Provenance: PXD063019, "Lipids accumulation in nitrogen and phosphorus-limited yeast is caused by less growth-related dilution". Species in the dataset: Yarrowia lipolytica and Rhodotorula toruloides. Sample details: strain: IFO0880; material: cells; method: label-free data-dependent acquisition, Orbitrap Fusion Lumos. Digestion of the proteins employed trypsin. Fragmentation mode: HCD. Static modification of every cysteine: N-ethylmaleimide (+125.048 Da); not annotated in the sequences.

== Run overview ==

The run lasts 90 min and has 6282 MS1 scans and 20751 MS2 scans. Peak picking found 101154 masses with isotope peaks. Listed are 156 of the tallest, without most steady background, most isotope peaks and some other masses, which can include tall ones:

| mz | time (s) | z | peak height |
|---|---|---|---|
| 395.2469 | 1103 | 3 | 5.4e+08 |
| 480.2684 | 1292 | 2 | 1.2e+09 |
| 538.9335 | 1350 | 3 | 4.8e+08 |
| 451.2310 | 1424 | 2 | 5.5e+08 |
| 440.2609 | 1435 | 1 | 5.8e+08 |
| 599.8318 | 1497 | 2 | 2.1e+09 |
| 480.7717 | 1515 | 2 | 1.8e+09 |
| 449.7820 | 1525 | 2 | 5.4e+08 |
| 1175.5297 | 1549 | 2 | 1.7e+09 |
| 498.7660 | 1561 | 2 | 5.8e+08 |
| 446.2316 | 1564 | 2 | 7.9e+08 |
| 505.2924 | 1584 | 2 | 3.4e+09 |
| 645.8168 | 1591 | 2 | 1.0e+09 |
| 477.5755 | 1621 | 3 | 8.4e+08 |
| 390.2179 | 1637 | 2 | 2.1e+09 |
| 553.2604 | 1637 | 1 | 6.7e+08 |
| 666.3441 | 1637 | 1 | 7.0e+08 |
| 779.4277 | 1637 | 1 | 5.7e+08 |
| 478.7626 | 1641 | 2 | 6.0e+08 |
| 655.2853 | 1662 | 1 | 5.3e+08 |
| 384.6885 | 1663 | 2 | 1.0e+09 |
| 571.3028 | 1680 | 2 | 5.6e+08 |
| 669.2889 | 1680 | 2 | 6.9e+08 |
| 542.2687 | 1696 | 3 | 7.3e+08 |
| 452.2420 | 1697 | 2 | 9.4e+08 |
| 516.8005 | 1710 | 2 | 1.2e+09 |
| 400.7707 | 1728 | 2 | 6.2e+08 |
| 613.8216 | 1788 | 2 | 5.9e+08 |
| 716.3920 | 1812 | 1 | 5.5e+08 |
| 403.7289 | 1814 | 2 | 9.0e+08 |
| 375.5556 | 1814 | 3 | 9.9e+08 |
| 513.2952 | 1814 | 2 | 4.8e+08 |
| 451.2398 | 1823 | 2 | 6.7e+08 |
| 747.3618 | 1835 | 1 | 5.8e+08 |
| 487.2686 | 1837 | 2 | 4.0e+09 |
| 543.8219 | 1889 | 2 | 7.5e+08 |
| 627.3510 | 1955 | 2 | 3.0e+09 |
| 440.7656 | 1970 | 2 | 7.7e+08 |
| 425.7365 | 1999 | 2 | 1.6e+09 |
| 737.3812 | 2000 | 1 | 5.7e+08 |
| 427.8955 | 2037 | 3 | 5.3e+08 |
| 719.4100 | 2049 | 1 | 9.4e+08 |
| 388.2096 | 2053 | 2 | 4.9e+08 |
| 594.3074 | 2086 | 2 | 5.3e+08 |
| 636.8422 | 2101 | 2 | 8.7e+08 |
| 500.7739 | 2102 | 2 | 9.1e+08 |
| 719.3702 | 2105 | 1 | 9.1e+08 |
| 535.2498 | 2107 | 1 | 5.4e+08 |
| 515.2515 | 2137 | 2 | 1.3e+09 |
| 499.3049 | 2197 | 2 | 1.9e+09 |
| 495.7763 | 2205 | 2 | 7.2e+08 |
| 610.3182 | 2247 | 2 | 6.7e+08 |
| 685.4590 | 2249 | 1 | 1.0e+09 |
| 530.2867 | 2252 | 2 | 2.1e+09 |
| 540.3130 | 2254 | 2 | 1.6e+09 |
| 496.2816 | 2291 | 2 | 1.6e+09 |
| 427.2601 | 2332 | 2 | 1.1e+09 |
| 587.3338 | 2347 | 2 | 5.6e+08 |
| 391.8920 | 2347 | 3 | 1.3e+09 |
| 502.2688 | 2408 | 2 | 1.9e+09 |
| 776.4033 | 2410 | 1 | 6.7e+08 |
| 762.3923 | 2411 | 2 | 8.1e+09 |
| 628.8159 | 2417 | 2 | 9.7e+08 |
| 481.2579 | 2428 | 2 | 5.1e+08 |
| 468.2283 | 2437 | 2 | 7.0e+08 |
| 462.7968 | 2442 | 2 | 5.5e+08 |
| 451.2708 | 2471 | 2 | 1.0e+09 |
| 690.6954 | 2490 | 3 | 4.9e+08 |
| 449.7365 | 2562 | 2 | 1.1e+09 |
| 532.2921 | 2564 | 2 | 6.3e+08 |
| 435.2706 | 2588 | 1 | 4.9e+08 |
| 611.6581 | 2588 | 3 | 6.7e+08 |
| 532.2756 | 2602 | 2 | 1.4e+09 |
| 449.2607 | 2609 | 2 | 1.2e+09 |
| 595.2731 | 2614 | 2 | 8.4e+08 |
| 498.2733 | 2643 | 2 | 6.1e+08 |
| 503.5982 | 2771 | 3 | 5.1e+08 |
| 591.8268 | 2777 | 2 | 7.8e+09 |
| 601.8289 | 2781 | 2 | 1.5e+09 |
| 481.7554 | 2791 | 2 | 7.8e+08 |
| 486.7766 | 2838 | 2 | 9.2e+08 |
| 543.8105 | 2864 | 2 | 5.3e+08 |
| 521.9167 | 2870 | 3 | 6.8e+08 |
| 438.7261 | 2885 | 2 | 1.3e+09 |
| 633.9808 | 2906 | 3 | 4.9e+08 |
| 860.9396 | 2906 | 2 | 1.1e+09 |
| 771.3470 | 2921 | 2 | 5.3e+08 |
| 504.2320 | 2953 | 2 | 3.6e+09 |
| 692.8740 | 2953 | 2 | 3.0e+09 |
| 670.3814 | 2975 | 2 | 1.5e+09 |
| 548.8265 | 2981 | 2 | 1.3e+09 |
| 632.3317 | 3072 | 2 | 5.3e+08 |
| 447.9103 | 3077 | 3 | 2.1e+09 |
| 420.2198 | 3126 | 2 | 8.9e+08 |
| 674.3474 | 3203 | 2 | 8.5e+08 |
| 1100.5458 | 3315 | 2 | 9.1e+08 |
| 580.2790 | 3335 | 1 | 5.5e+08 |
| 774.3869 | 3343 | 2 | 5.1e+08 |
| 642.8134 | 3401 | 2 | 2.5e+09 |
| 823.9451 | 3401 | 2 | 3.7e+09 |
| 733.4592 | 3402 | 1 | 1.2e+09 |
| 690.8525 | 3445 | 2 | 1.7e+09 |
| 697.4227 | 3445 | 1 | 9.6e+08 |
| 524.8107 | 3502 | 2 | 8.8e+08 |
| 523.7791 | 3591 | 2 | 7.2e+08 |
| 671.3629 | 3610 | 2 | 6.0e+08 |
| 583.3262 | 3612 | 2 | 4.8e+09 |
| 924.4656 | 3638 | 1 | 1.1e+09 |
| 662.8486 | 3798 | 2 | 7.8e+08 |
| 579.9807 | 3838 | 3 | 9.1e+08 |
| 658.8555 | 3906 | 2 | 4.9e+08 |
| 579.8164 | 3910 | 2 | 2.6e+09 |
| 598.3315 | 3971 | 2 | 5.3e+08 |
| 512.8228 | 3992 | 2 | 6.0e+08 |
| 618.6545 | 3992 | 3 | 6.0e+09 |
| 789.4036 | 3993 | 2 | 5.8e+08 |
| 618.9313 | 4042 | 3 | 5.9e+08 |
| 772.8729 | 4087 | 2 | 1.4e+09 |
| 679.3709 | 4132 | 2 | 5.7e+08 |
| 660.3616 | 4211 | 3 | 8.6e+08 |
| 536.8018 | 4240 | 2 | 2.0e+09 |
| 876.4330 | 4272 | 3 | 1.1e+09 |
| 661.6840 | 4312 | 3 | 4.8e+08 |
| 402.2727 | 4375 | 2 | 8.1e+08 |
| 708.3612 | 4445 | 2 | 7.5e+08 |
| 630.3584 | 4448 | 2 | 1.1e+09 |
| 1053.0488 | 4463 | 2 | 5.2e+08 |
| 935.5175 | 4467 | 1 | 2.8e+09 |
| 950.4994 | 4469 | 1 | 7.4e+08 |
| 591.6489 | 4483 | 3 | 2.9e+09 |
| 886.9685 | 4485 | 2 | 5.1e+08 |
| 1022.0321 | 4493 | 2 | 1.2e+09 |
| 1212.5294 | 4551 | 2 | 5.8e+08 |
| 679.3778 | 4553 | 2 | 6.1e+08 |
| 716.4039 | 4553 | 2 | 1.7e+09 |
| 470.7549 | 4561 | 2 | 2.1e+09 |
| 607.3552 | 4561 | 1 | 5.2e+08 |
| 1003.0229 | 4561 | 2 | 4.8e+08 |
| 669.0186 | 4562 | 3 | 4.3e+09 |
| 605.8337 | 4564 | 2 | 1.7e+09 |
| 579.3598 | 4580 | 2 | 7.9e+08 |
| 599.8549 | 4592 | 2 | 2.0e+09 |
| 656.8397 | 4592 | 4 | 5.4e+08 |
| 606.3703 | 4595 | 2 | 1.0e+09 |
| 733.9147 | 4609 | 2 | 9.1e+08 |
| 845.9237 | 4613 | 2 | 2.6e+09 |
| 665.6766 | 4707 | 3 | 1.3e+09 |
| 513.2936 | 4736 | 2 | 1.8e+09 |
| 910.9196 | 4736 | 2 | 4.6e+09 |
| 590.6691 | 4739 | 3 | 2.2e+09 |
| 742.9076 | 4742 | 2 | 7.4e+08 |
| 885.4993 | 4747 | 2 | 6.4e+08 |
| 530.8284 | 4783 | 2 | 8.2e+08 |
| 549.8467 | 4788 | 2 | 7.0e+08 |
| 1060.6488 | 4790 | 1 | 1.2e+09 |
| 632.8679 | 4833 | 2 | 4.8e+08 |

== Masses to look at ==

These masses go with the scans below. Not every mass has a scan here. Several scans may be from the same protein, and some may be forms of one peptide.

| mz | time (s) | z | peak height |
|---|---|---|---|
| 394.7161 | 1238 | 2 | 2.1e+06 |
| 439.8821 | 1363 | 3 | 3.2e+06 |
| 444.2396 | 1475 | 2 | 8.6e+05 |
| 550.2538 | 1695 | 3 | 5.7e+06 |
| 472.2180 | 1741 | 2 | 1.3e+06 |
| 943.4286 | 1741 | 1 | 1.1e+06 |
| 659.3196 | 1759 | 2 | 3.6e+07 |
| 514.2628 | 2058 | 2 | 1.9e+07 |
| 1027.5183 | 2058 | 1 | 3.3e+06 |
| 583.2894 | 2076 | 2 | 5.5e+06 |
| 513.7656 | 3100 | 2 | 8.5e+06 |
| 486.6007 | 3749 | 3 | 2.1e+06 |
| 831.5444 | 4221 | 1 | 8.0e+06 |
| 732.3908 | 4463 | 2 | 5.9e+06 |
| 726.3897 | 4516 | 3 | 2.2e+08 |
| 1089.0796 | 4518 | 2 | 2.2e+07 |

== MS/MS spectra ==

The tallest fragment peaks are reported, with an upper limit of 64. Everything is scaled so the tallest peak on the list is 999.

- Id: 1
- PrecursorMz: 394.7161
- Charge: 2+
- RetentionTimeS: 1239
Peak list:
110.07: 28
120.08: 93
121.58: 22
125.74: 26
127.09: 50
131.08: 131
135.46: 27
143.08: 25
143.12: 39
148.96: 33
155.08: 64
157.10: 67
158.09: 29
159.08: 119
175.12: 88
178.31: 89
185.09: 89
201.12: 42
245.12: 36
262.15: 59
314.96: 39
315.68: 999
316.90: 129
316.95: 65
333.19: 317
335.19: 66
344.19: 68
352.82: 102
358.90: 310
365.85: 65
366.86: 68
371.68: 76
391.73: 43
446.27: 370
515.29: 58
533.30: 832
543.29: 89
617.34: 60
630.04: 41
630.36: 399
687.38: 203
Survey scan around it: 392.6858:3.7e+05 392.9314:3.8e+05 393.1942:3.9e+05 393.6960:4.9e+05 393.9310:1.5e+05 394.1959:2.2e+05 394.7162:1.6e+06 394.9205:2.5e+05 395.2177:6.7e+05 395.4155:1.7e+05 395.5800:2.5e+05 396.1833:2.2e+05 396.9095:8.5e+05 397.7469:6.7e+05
Leading candidate: TGPSLASR, near certain, 99%
Protein: Cation-transporting P-type ATPase N-terminal domain-containing protein (FGENESH: predicted gene_3.262, A0A0K3CBM8)
Peak labels: 127.09 internal GP-CO; 131.08 a2; 155.08 internal GP; 157.10 internal PS-CO; 158.09 y1-NH3; 159.08 b2; 175.12 y1; 185.09 internal PS; 201.12 internal SL; 245.12 y2-NH3; 262.15 y2; 315.68 y6²⁺; 333.19 y3; 335.19 y7-H2O²⁺; 344.19 y7²⁺; 446.27 y4; 515.29 y5-H2O; 533.30 y5; 630.36 y6; 687.38 y7

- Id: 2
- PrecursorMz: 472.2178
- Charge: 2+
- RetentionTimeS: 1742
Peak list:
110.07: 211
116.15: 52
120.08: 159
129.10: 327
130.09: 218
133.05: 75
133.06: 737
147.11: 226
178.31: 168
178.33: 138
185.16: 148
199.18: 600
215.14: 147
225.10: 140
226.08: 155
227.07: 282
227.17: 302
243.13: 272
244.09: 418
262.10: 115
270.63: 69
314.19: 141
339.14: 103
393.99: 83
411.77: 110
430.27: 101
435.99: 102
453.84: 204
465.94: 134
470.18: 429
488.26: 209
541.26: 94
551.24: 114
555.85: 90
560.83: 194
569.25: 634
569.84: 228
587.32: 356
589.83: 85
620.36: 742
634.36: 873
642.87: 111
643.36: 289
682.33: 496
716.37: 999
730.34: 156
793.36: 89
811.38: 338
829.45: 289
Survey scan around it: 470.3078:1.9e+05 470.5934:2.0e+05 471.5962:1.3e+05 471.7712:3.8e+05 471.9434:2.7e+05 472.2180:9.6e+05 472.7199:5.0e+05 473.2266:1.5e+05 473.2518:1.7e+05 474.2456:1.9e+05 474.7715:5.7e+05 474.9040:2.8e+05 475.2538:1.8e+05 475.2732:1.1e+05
Leading candidate: HSNMVLEN, near certain, 99%
Protein: Small nuclear ribonucleoprotein Sm D2 (FGENESH: predicted gene_2.609, A0A061BHK0)
Peak labels: 110.07 immonium H; 133.06 y1; 225.10 b2; 244.09 y2-H2O; 262.10 y2; 339.14 b3; 470.18 b4; 541.26 a5; 551.24 b5-H2O; 569.25 b5; 682.33 b6; 793.36 b7-H2O; 811.38 b7

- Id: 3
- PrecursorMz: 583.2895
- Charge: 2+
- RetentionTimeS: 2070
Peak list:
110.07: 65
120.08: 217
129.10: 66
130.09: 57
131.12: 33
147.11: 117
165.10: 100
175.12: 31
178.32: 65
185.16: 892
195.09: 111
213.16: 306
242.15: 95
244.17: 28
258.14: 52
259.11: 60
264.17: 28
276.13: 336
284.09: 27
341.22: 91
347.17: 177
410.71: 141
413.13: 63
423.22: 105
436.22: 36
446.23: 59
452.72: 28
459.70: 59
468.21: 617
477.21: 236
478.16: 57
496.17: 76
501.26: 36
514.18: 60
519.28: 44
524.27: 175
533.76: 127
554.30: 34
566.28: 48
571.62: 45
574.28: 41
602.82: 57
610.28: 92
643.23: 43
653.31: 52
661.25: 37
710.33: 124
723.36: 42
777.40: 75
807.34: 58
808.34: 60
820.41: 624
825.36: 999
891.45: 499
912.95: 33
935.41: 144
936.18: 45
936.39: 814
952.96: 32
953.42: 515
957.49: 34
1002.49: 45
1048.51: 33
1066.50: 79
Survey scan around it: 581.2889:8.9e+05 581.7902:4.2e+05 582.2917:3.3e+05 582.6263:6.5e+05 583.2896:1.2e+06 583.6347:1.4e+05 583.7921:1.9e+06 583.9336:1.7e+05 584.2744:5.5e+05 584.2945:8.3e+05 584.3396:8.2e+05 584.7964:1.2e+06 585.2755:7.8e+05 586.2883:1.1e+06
Leading candidate: VLQDGETFEK, near certain, 99%
Protein: coproporphyrinogen oxidase (AAT19DRAFT_14197, A0A2T0AAY9)
Peak labels: 120.08 immonium F; 129.10 y1-H2O; 130.09 y1-NH3; 147.11 y1; 185.16 a2; 213.16 b2; 242.15 internal LQ; 258.14 y2-H2O; 341.22 b3; 423.22 y3; 468.21 y8-H2O²⁺; 477.21 y8²⁺; 524.27 y4; 533.76 y9²⁺; 574.28 precursor-H2O²⁺; 653.31 y5; 710.33 y6; 808.34 y7-NH3; 825.36 y7; 935.41 y8-H2O; 936.39 y8-NH3; 953.42 y8; 1066.50 y9

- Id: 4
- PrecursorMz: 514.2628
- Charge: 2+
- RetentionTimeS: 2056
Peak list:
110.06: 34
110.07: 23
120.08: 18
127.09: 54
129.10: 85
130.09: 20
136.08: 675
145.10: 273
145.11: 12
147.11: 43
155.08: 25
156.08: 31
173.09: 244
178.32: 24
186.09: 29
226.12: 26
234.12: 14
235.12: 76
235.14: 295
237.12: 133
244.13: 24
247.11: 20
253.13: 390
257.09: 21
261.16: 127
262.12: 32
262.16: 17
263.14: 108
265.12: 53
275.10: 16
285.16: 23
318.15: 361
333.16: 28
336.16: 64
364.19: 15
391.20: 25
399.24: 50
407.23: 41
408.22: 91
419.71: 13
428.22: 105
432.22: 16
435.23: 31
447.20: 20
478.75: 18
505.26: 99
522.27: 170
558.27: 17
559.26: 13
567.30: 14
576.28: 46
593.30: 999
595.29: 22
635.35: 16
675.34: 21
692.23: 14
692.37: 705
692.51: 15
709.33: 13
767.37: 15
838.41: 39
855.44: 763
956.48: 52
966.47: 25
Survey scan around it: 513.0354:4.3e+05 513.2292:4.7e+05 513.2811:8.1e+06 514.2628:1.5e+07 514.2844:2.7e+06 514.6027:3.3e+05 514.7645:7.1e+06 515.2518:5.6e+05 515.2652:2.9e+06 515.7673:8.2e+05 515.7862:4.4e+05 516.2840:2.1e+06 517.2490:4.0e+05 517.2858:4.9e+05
Leading candidate: ATYVANFNK, near certain, 99%
Protein: Superoxide dismutase (AAT19DRAFT_15909, A0A2T0A5F0)
Peak labels: 120.08 immonium F; 129.10 y1-H2O; 130.09 y1-NH3; 136.08 immonium Y; 145.10 a2; 147.11 y1; 155.08 b2-H2O; 173.09 b2; 186.09 internal AN; 234.12 internal NF-CO; 235.14 internal YV-CO; 237.12 internal TY-CO; 244.13 y2-NH3; 247.11 internal TY-H2O; 261.16 y2; 262.12 internal NF; 263.14 internal YV; 265.12 internal TY; 285.16 internal VAN; 318.15 b3-H2O; 333.16 internal ANF; 336.16 b3; 364.19 internal TYV; 391.20 y3-NH3; 407.23 a4; 408.22 y3; 419.71 y7-NH3²⁺; 428.22 y7²⁺; 432.22 internal VANF; 435.23 b4; 447.20 internal ANFN; 478.75 y8²⁺; 505.26 precursor-H2O²⁺; 522.27 y4; 576.28 y5-NH3; 593.30 y5; 675.34 y6-NH3; 692.37 y6; 767.37 b7; 838.41 y7-NH3; 855.44 y7; 956.48 y8

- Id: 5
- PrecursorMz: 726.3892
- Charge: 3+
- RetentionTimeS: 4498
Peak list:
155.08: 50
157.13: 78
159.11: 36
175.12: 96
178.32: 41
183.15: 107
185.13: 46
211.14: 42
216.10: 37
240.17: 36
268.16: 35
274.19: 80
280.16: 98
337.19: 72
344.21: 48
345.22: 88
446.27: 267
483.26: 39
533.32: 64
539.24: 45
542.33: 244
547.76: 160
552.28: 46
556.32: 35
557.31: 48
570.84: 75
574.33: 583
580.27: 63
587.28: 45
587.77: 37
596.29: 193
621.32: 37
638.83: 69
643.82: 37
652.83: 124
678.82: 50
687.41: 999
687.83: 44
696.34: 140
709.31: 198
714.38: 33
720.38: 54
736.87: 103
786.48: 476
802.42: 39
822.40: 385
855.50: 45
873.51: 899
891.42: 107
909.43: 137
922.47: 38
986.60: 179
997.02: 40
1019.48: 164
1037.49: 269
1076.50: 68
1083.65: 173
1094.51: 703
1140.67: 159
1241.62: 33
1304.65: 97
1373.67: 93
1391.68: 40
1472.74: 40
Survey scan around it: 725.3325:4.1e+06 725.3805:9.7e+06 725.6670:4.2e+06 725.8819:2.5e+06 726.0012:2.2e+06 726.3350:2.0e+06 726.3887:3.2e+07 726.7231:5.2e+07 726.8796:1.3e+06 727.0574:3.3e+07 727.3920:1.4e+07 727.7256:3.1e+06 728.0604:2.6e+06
Leading candidate: ALEEHEISQGPLSVLQTAVR, near certain, 99%
Protein: Small nuclear ribonucleoprotein Sm D2 (FGENESH: predicted gene_2.609, A0A061BHK0)
Peak labels: 155.08 internal GP; 157.13 a2; 175.12 y1; 183.15 internal PL-CO; 185.13 b2; 211.14 internal PL; 216.10 internal SQ; 268.16 internal GPL; 274.19 y2; 344.21 y6²⁺; 345.22 y3; 446.27 y4; 533.32 y10-H2O²⁺; 539.24 b10-NH3²⁺; 542.33 y10²⁺; 547.76 b10²⁺; 552.28 a5; 556.32 y5-H2O; 557.31 y5-NH3; 570.84 y11²⁺; 574.33 y5; 580.27 b5; 587.28 b11-H2O²⁺; 587.77 b11-NH3²⁺; 596.29 b11²⁺; 643.82 b12-H2O²⁺; 652.83 b12²⁺; 687.41 y6; 687.83 b13-NH3²⁺; 696.34 b13²⁺; 709.31 b6; 720.38 precursor-H2O³⁺; 736.87 b14-H2O²⁺; 786.48 y7; 802.42 b15²⁺; 822.40 b7; 855.50 y8-H2O; 873.51 y8; 891.42 b8-H2O; 909.43 b8; 986.60 y9; 997.02 y18²⁺; 1019.48 b9-H2O; 1037.49 b9; 1076.50 b10-H2O; 1083.65 y10; 1094.51 b10; 1140.67 y11; 1304.65 b12; 1373.67 b13-H2O; 1391.68 b13; 1472.74 b14-H2O

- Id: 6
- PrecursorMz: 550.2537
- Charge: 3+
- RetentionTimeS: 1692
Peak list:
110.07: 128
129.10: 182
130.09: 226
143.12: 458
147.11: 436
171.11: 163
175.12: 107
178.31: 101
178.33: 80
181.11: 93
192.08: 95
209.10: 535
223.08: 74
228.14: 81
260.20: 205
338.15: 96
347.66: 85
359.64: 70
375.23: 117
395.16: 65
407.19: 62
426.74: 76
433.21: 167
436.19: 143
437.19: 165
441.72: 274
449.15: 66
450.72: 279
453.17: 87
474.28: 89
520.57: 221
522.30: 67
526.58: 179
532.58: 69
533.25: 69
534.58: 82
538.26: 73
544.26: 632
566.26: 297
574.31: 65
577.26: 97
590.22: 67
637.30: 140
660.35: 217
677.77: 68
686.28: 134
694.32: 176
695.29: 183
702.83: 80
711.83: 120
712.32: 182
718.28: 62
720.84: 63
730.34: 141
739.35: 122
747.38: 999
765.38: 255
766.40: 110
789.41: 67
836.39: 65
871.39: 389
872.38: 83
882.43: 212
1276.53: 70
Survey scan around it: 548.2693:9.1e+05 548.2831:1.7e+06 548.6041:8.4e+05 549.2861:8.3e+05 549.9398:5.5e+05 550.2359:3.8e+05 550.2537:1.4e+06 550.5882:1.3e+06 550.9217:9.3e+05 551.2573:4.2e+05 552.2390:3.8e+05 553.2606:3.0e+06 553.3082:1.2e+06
Leading candidate: AHEDIQAASQAQDIK and an aluminium ion in place of three protons (+23.958 Da), position not fixed by the fragments, very likely, 90%
Protein: Superoxide dismutase (AAT19DRAFT_15909, A0A2T0A5F0)
Peak labels: 110.07 immonium H; 129.10 y1-H2O; 130.09 y1-NH3; 147.11 y1; 181.11 a2; 209.10 b2; 260.20 y2; 338.15 b3; 359.64 b6²⁺; 375.23 y3; 395.16 b7²⁺; 526.58 y14³⁺; 544.26 precursor-H2O³⁺; 574.31 y5; 590.22 b5; 686.28 b13-H2O²⁺; 695.29 b13²⁺; 711.83 y13-H2O²⁺; 712.32 y13-NH3²⁺; 718.28 b6; 720.84 y13²⁺; 789.41 y7

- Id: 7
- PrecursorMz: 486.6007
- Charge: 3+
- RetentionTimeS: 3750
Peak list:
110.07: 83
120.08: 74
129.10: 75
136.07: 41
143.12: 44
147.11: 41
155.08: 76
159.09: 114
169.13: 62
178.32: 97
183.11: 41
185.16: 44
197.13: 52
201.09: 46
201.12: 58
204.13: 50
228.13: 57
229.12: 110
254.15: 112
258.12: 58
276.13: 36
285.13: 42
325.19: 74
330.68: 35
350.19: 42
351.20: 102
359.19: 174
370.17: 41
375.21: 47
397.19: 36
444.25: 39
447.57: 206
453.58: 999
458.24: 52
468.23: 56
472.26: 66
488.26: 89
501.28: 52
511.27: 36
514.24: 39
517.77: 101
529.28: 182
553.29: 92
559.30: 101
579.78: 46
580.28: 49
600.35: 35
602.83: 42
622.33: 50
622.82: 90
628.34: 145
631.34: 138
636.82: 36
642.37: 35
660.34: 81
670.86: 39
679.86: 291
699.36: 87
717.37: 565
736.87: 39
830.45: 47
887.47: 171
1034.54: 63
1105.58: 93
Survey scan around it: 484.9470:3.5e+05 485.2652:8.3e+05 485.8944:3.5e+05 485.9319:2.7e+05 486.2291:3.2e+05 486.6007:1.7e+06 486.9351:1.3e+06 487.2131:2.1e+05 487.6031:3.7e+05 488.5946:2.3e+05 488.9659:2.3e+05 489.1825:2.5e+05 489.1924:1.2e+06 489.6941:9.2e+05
Leading candidate: VPGVAFGIGTAHFGK, near certain, 99%
Protein: BY PROTMAP: gi|472587808|gb|EMS25304.1| indole-3-acetaldehyde reductase (NADPH) [Rhodosporidium toruloides NP11] gi|647398869|emb|CDR43119.1| RHTO0S07e08504g1_1 [Rhodosporidium toruloides] (FGENESH: predicted gene_7.284, A0A0K3CGF4)
Peak labels: 110.07 immonium H; 120.08 immonium F; 129.10 y1-H2O; 147.11 y1; 155.08 internal PG; 169.13 a2; 197.13 b2; 204.13 y2; 228.13 internal GVA; 254.15 b3; 276.13 internal AFG; 325.19 internal PGVA; 330.68 y6²⁺; 350.19 y7-H2O²⁺; 351.20 y3; 359.19 y7²⁺; 453.58 y14³⁺; 472.26 internal PGVAF; 488.26 y4; 517.77 y10²⁺; 529.28 internal PGVAFG; 553.29 y11²⁺; 559.30 y5; 600.35 a7; 602.83 y12²⁺; 622.33 y13-H2O²⁺; 622.82 y13-NH3²⁺; 628.34 b7; 631.34 y13²⁺; 660.34 y6; 670.86 y14-H2O²⁺; 679.86 y14²⁺; 717.37 y7; 830.45 y8; 887.47 y9; 1034.54 y10; 1105.58 y11

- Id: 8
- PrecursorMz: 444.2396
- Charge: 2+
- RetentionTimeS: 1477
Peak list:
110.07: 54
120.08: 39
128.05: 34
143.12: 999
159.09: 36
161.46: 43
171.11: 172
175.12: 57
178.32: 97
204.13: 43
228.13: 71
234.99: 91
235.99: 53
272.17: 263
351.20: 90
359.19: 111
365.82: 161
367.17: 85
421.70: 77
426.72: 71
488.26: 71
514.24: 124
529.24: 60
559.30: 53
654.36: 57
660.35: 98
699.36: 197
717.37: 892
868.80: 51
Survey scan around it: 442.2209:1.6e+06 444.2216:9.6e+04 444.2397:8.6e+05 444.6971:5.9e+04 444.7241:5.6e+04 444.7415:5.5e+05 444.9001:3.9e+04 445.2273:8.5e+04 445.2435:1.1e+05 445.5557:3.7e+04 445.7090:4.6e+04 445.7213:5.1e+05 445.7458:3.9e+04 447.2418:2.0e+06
Compared with scan 7, the neutral mass is about 570.32 Da lighter. Shared peaks include scan 7's y2, y3, y4, y5, y6, y7 and y7²⁺.
Leading candidate: GIGTAHFGK, near certain, 99%
Protein: BY PROTMAP: gi|472587808|gb|EMS25304.1| indole-3-acetaldehyde reductase (NADPH) [Rhodosporidium toruloides NP11] gi|647398869|emb|CDR43119.1| RHTO0S07e08504g1_1 [Rhodosporidium toruloides] (FGENESH: predicted gene_7.284, A0A0K3CGF4)
Peak labels: 110.07 immonium H; 120.08 immonium F; 143.12 a2; 171.11 b2; 204.13 y2; 228.13 b3; 351.20 y3; 359.19 y7²⁺; 367.17 internal GTAH; 488.26 y4; 559.30 y5; 660.35 y6; 699.36 y7-H2O; 717.37 y7

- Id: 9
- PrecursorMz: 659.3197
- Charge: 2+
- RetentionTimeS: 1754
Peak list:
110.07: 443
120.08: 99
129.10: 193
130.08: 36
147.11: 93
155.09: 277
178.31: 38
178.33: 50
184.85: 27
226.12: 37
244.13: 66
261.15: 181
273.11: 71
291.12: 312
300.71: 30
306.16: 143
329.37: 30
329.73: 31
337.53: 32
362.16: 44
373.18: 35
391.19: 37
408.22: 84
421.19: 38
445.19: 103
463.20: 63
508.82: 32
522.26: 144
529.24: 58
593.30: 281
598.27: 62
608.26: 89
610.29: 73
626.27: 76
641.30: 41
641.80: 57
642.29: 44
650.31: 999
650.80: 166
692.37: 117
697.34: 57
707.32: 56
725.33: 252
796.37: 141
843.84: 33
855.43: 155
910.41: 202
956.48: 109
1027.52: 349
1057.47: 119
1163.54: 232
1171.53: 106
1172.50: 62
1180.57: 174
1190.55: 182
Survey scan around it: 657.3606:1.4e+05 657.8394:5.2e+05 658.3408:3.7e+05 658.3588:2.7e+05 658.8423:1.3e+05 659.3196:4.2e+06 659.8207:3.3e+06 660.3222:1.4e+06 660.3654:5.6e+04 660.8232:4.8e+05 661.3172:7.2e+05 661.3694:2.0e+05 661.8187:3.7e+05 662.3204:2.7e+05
Compared with scan 4, the neutral mass is about 290.11 Da heavier. Recurring here: scan 4's y1, y2, y3, y4, y5, y6, y7 and y8. Shifted by that mass: that scan's b2 to 463.20 (b4 here), b3 to 626.27 (b5 here), b4 to 725.33 (b6 here), b7 to 1057.47 (b9 here).
Leading candidate: HH[+15.9949]ATYVANFNK, likely, 65%; alternatively H[+15.9949]HATYVANFNK, long shot, 10%
Too few site-determining ions to place the modification firmly.
Protein: Superoxide dismutase (AAT19DRAFT_15909, A0A2T0A5F0), if the peptide is right
Peak labels (first sequence): 110.07 immonium H; 120.08 immonium F; 129.10 y1-H2O; 130.08 y1-NH3; 147.11 y1; 244.13 y2-NH3; 261.15 y2; 273.11 b2-H2O; 291.12 b2; 362.16 b3; 391.19 y3-NH3; 408.22 y3; 445.19 b4-H2O; 463.20 b4; 522.26 y4; 529.24 b9²⁺; 593.30 y5; 598.27 a5; 608.26 b5-H2O; 626.27 b5; 650.31 precursor-H2O²⁺; 650.80 precursor-NH3²⁺; 692.37 y6; 697.34 a6; 707.32 b6-H2O; 725.33 b6; 796.37 b7; 855.43 y7; 910.41 b8; 956.48 y8; 1027.52 y9; 1057.47 b9; 1163.54 y10-NH3; 1171.53 b10; 1180.57 y10

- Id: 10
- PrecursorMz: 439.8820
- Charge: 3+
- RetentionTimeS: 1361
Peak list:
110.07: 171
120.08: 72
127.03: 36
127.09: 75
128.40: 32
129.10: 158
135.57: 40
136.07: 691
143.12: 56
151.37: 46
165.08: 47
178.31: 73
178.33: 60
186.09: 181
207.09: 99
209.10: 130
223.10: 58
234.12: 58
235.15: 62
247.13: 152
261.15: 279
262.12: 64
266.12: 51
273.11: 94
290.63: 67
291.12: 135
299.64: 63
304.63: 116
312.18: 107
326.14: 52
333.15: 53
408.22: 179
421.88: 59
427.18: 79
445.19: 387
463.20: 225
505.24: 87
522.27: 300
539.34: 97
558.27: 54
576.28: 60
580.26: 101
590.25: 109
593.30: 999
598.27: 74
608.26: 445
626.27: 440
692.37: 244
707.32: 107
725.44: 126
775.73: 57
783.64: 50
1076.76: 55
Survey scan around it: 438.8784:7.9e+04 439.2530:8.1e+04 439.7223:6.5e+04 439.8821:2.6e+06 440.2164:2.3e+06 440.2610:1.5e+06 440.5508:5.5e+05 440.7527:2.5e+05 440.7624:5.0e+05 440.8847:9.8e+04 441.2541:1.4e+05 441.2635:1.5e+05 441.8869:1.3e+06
Leading candidate: HH[+15.9949]ATYVANFNK, toss-up, 40%; alternatively H[+15.9949]HATYVANFNK, long shot, 30%
Too few site-determining ions to place the modification firmly.
Protein: Superoxide dismutase (AAT19DRAFT_15909, A0A2T0A5F0), if the peptide is right
Peak labels (first sequence): 110.07 immonium H; 120.08 immonium F; 129.10 y1-H2O; 136.07 immonium Y; 186.09 internal AN; 223.10 b4-H2O²⁺; 234.12 internal NF-CO; 261.15 y2; 262.12 internal NF; 273.11 b2-H2O; 291.12 b2; 304.63 b5-H2O²⁺; 333.15 internal ANF; 408.22 y3; 445.19 b4-H2O; 463.20 b4; 505.24 y4-NH3; 522.27 y4; 576.28 y5-NH3; 593.30 y5; 598.27 a5; 608.26 b5-H2O; 626.27 b5; 692.37 y6; 707.32 b6-H2O

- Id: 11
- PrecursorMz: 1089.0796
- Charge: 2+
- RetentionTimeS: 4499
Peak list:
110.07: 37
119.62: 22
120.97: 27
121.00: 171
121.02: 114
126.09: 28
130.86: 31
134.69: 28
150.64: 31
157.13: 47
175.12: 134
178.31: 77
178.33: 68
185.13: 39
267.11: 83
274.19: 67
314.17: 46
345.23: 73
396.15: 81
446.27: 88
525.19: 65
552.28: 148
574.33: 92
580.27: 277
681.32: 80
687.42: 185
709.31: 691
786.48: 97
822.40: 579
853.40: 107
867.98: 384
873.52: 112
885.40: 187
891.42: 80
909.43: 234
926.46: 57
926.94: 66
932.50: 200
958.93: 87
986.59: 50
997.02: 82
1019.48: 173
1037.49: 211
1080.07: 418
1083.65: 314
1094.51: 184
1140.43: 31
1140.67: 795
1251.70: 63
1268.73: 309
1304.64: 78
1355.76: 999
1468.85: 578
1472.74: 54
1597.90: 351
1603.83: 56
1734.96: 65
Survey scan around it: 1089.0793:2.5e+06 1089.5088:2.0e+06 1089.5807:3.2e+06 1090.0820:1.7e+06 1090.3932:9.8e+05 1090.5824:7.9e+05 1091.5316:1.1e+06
Same neutral mass as scan 5, in a different charge state and at about the same time. Shared peaks include that scan's y5, y6, y7, y8, y9, y10, y11 and y18²⁺.
Leading candidate: ALEEHEISQGPLSVLQTAVR, near certain, 99%
Protein: Small nuclear ribonucleoprotein Sm D2 (FGENESH: predicted gene_2.609, A0A061BHK0)
Peak labels: 110.07 immonium H; 157.13 a2; 175.12 y1; 185.13 b2; 267.11 internal EH; 274.19 y2; 314.17 b3; 345.23 y3; 396.15 internal EEH; 446.27 y4; 525.19 internal EEHE; 552.28 a5; 574.33 y5; 580.27 b5; 681.32 a6; 687.42 y6; 709.31 b6; 786.48 y7; 822.40 b7; 867.98 y16²⁺; 873.52 y8; 891.42 b8-H2O; 909.43 b8; 932.50 y17²⁺; 986.59 y9; 997.02 y18²⁺; 1019.48 b9-H2O; 1037.49 b9; 1080.07 precursor-H2O²⁺; 1083.65 y10; 1094.51 b10; 1140.67 y11; 1251.70 y12-NH3; 1268.73 y12; 1304.64 b12; 1355.76 y13; 1468.85 y14; 1472.74 b14-H2O; 1597.90 y15; 1603.83 b15; 1734.96 y16

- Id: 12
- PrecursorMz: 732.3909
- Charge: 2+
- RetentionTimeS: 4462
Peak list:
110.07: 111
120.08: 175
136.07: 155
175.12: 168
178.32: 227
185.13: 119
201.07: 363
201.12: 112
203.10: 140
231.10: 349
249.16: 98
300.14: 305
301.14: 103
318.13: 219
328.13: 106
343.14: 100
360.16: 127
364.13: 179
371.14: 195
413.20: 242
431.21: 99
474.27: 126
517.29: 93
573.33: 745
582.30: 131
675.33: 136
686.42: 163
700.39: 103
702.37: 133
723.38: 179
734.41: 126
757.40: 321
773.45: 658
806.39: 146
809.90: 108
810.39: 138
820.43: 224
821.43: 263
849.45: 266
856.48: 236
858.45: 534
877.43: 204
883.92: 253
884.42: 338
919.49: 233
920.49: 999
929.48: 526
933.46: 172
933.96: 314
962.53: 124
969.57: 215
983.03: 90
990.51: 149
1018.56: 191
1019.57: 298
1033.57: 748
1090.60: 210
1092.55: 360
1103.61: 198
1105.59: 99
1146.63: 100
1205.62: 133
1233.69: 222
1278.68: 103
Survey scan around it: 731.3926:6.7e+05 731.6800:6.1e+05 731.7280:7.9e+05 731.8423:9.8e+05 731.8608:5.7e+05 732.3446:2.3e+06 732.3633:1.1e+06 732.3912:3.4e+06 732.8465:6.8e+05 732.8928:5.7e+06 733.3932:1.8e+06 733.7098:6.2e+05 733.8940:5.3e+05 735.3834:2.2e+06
Leading candidate: TESILM[+15.9949]SLPLTSR, near certain, 99%
Protein: coproporphyrinogen oxidase (AAT19DRAFT_14197, A0A2T0AAY9)
Peak labels: 175.12 y1; 203.10 a2; 231.10 b2; 318.13 b3; 413.20 b4-H2O; 431.21 b4; 517.29 y9²⁺; 573.33 y5; 686.42 y6; 700.39 precursor-CH4SO²⁺; 723.38 precursor-H2O²⁺; 773.45 y7; 856.48 y8-CH4SO; 920.49 y8; 969.57 y9-CH4SO; 1033.57 y9; 1233.69 y11

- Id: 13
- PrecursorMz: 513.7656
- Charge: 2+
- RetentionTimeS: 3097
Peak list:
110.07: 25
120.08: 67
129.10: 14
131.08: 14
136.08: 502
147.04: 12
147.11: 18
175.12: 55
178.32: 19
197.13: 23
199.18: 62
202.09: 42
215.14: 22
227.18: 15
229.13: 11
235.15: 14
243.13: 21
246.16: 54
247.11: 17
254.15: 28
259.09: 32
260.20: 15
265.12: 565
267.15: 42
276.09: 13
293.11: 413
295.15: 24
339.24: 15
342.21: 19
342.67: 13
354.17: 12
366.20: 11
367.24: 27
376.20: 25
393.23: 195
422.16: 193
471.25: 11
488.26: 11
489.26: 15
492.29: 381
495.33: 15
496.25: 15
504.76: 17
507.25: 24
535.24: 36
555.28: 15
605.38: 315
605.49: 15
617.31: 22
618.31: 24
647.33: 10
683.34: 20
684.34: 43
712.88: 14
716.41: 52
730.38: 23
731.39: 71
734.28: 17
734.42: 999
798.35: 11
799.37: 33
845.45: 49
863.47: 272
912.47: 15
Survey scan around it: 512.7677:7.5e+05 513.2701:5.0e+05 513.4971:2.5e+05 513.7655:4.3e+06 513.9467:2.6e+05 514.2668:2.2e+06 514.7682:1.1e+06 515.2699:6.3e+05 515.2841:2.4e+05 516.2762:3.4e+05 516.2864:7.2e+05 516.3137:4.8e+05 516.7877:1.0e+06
Leading candidate: YEEIVFAR, near certain, 99%
Protein: Cation-transporting P-type ATPase N-terminal domain-containing protein (FGENESH: predicted gene_3.262, A0A0K3CBM8)
Peak labels: 120.08 immonium F; 136.08 immonium Y; 175.12 y1; 215.14 internal EI-CO; 229.13 y2-NH3; 243.13 internal EI; 246.16 y2; 259.09 internal EE; 265.12 a2; 293.11 b2; 342.21 internal EIV; 376.20 y3-NH3; 393.23 y3; 422.16 b3; 471.25 internal EEIV; 492.29 y4; 504.76 precursor-H2O²⁺; 507.25 a4; 535.24 b4; 605.38 y5; 716.41 y6-H2O; 734.42 y6; 845.45 y7-H2O; 863.47 y7

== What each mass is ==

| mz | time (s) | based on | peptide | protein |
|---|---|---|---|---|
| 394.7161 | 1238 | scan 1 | TGPSLASR | Cation-transporting P-type ATPase N-terminal domain-containing protein (A0A0K3CBM8) |
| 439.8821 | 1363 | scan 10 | HH[+15.9949]ATYVANFNK (only a guess) | Superoxide dismutase (A0A2T0A5F0), if the peptide is right |
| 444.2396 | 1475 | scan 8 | GIGTAHFGK | BY PROTMAP: gi|472587808|gb|EMS25304.1| indole-3-acetaldehyde reductase (NADPH) [Rhodosporidium toruloides NP11] gi|647398869|emb|CDR43119.1| RHTO0S07e08504g1_1 [Rhodosporidium toruloides] (A0A0K3CGF4) |
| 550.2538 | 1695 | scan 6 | AHEDIQAASQAQDIK with an aluminium ion in place of three protons (+23.958 Da) (unlocalised) | Superoxide dismutase (A0A2T0A5F0) |
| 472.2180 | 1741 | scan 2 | HSNMVLEN | Small nuclear ribonucleoprotein Sm D2 (A0A061BHK0) |
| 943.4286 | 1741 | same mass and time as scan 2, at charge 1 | HSNMVLEN | Small nuclear ribonucleoprotein Sm D2 (A0A061BHK0) |
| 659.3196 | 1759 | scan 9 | HH[+15.9949]ATYVANFNK (uncertain) | Superoxide dismutase (A0A2T0A5F0), if the peptide is right |
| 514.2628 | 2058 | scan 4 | ATYVANFNK | Superoxide dismutase (A0A2T0A5F0) |
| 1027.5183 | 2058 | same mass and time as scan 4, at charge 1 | ATYVANFNK | Superoxide dismutase (A0A2T0A5F0) |
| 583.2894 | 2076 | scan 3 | VLQDGETFEK | coproporphyrinogen oxidase (A0A2T0AAY9) |
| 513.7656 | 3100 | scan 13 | YEEIVFAR | Cation-transporting P-type ATPase N-terminal domain-containing protein (A0A0K3CBM8) |
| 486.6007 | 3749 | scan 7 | VPGVAFGIGTAHFGK | BY PROTMAP: gi|472587808|gb|EMS25304.1| indole-3-acetaldehyde reductase (NADPH) [Rhodosporidium toruloides NP11] gi|647398869|emb|CDR43119.1| RHTO0S07e08504g1_1 [Rhodosporidium toruloides] (A0A0K3CGF4) |
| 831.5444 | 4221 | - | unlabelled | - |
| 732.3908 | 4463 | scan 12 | TESILM[+15.9949]SLPLTSR | coproporphyrinogen oxidase (A0A2T0AAY9) |
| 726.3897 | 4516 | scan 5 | ALEEHEISQGPLSVLQTAVR | Small nuclear ribonucleoprotein Sm D2 (A0A061BHK0) |
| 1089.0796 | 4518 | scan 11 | ALEEHEISQGPLSVLQTAVR | Small nuclear ribonucleoprotein Sm D2 (A0A061BHK0) |

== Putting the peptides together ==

- Scans 1 and 13: 2 peptides of Cation-transporting P-type ATPase N-terminal domain-containing protein (FGENESH: predicted gene_3.262, A0A0K3CBM8). These scans cover residues 71-78 and 760-767 of its 1089 residues.
- Scans 2, 5 and 11: 2 peptides of Small nuclear ribonucleoprotein Sm D2 (FGENESH: predicted gene_2.609, A0A061BHK0). These scans cover residues 22-41 and 66-73 of its 113 residues.
- Scans 3 and 12: 2 peptides of coproporphyrinogen oxidase (AAT19DRAFT_14197, A0A2T0AAY9). These scans cover residues 205-214 and 430-442 of its 471 residues.
- Scans 4 and 6: 2 peptides of Superoxide dismutase (AAT19DRAFT_15909, A0A2T0A5F0). These scans cover residues 47-70 of its 212 residues. Scans 9 and 10 may belong here too.
- Scans 7 and 8: 2 peptides of BY PROTMAP: gi|472587808|gb|EMS25304.1| indole-3-acetaldehyde reductase (NADPH) [Rhodosporidium toruloides NP11] gi|647398869|emb|CDR43119.1| RHTO0S07e08504g1_1 [Rhodosporidium toruloides] (FGENESH: predicted gene_7.284, A0A0K3CGF4). These scans cover residues 15-29 of its 300 residues.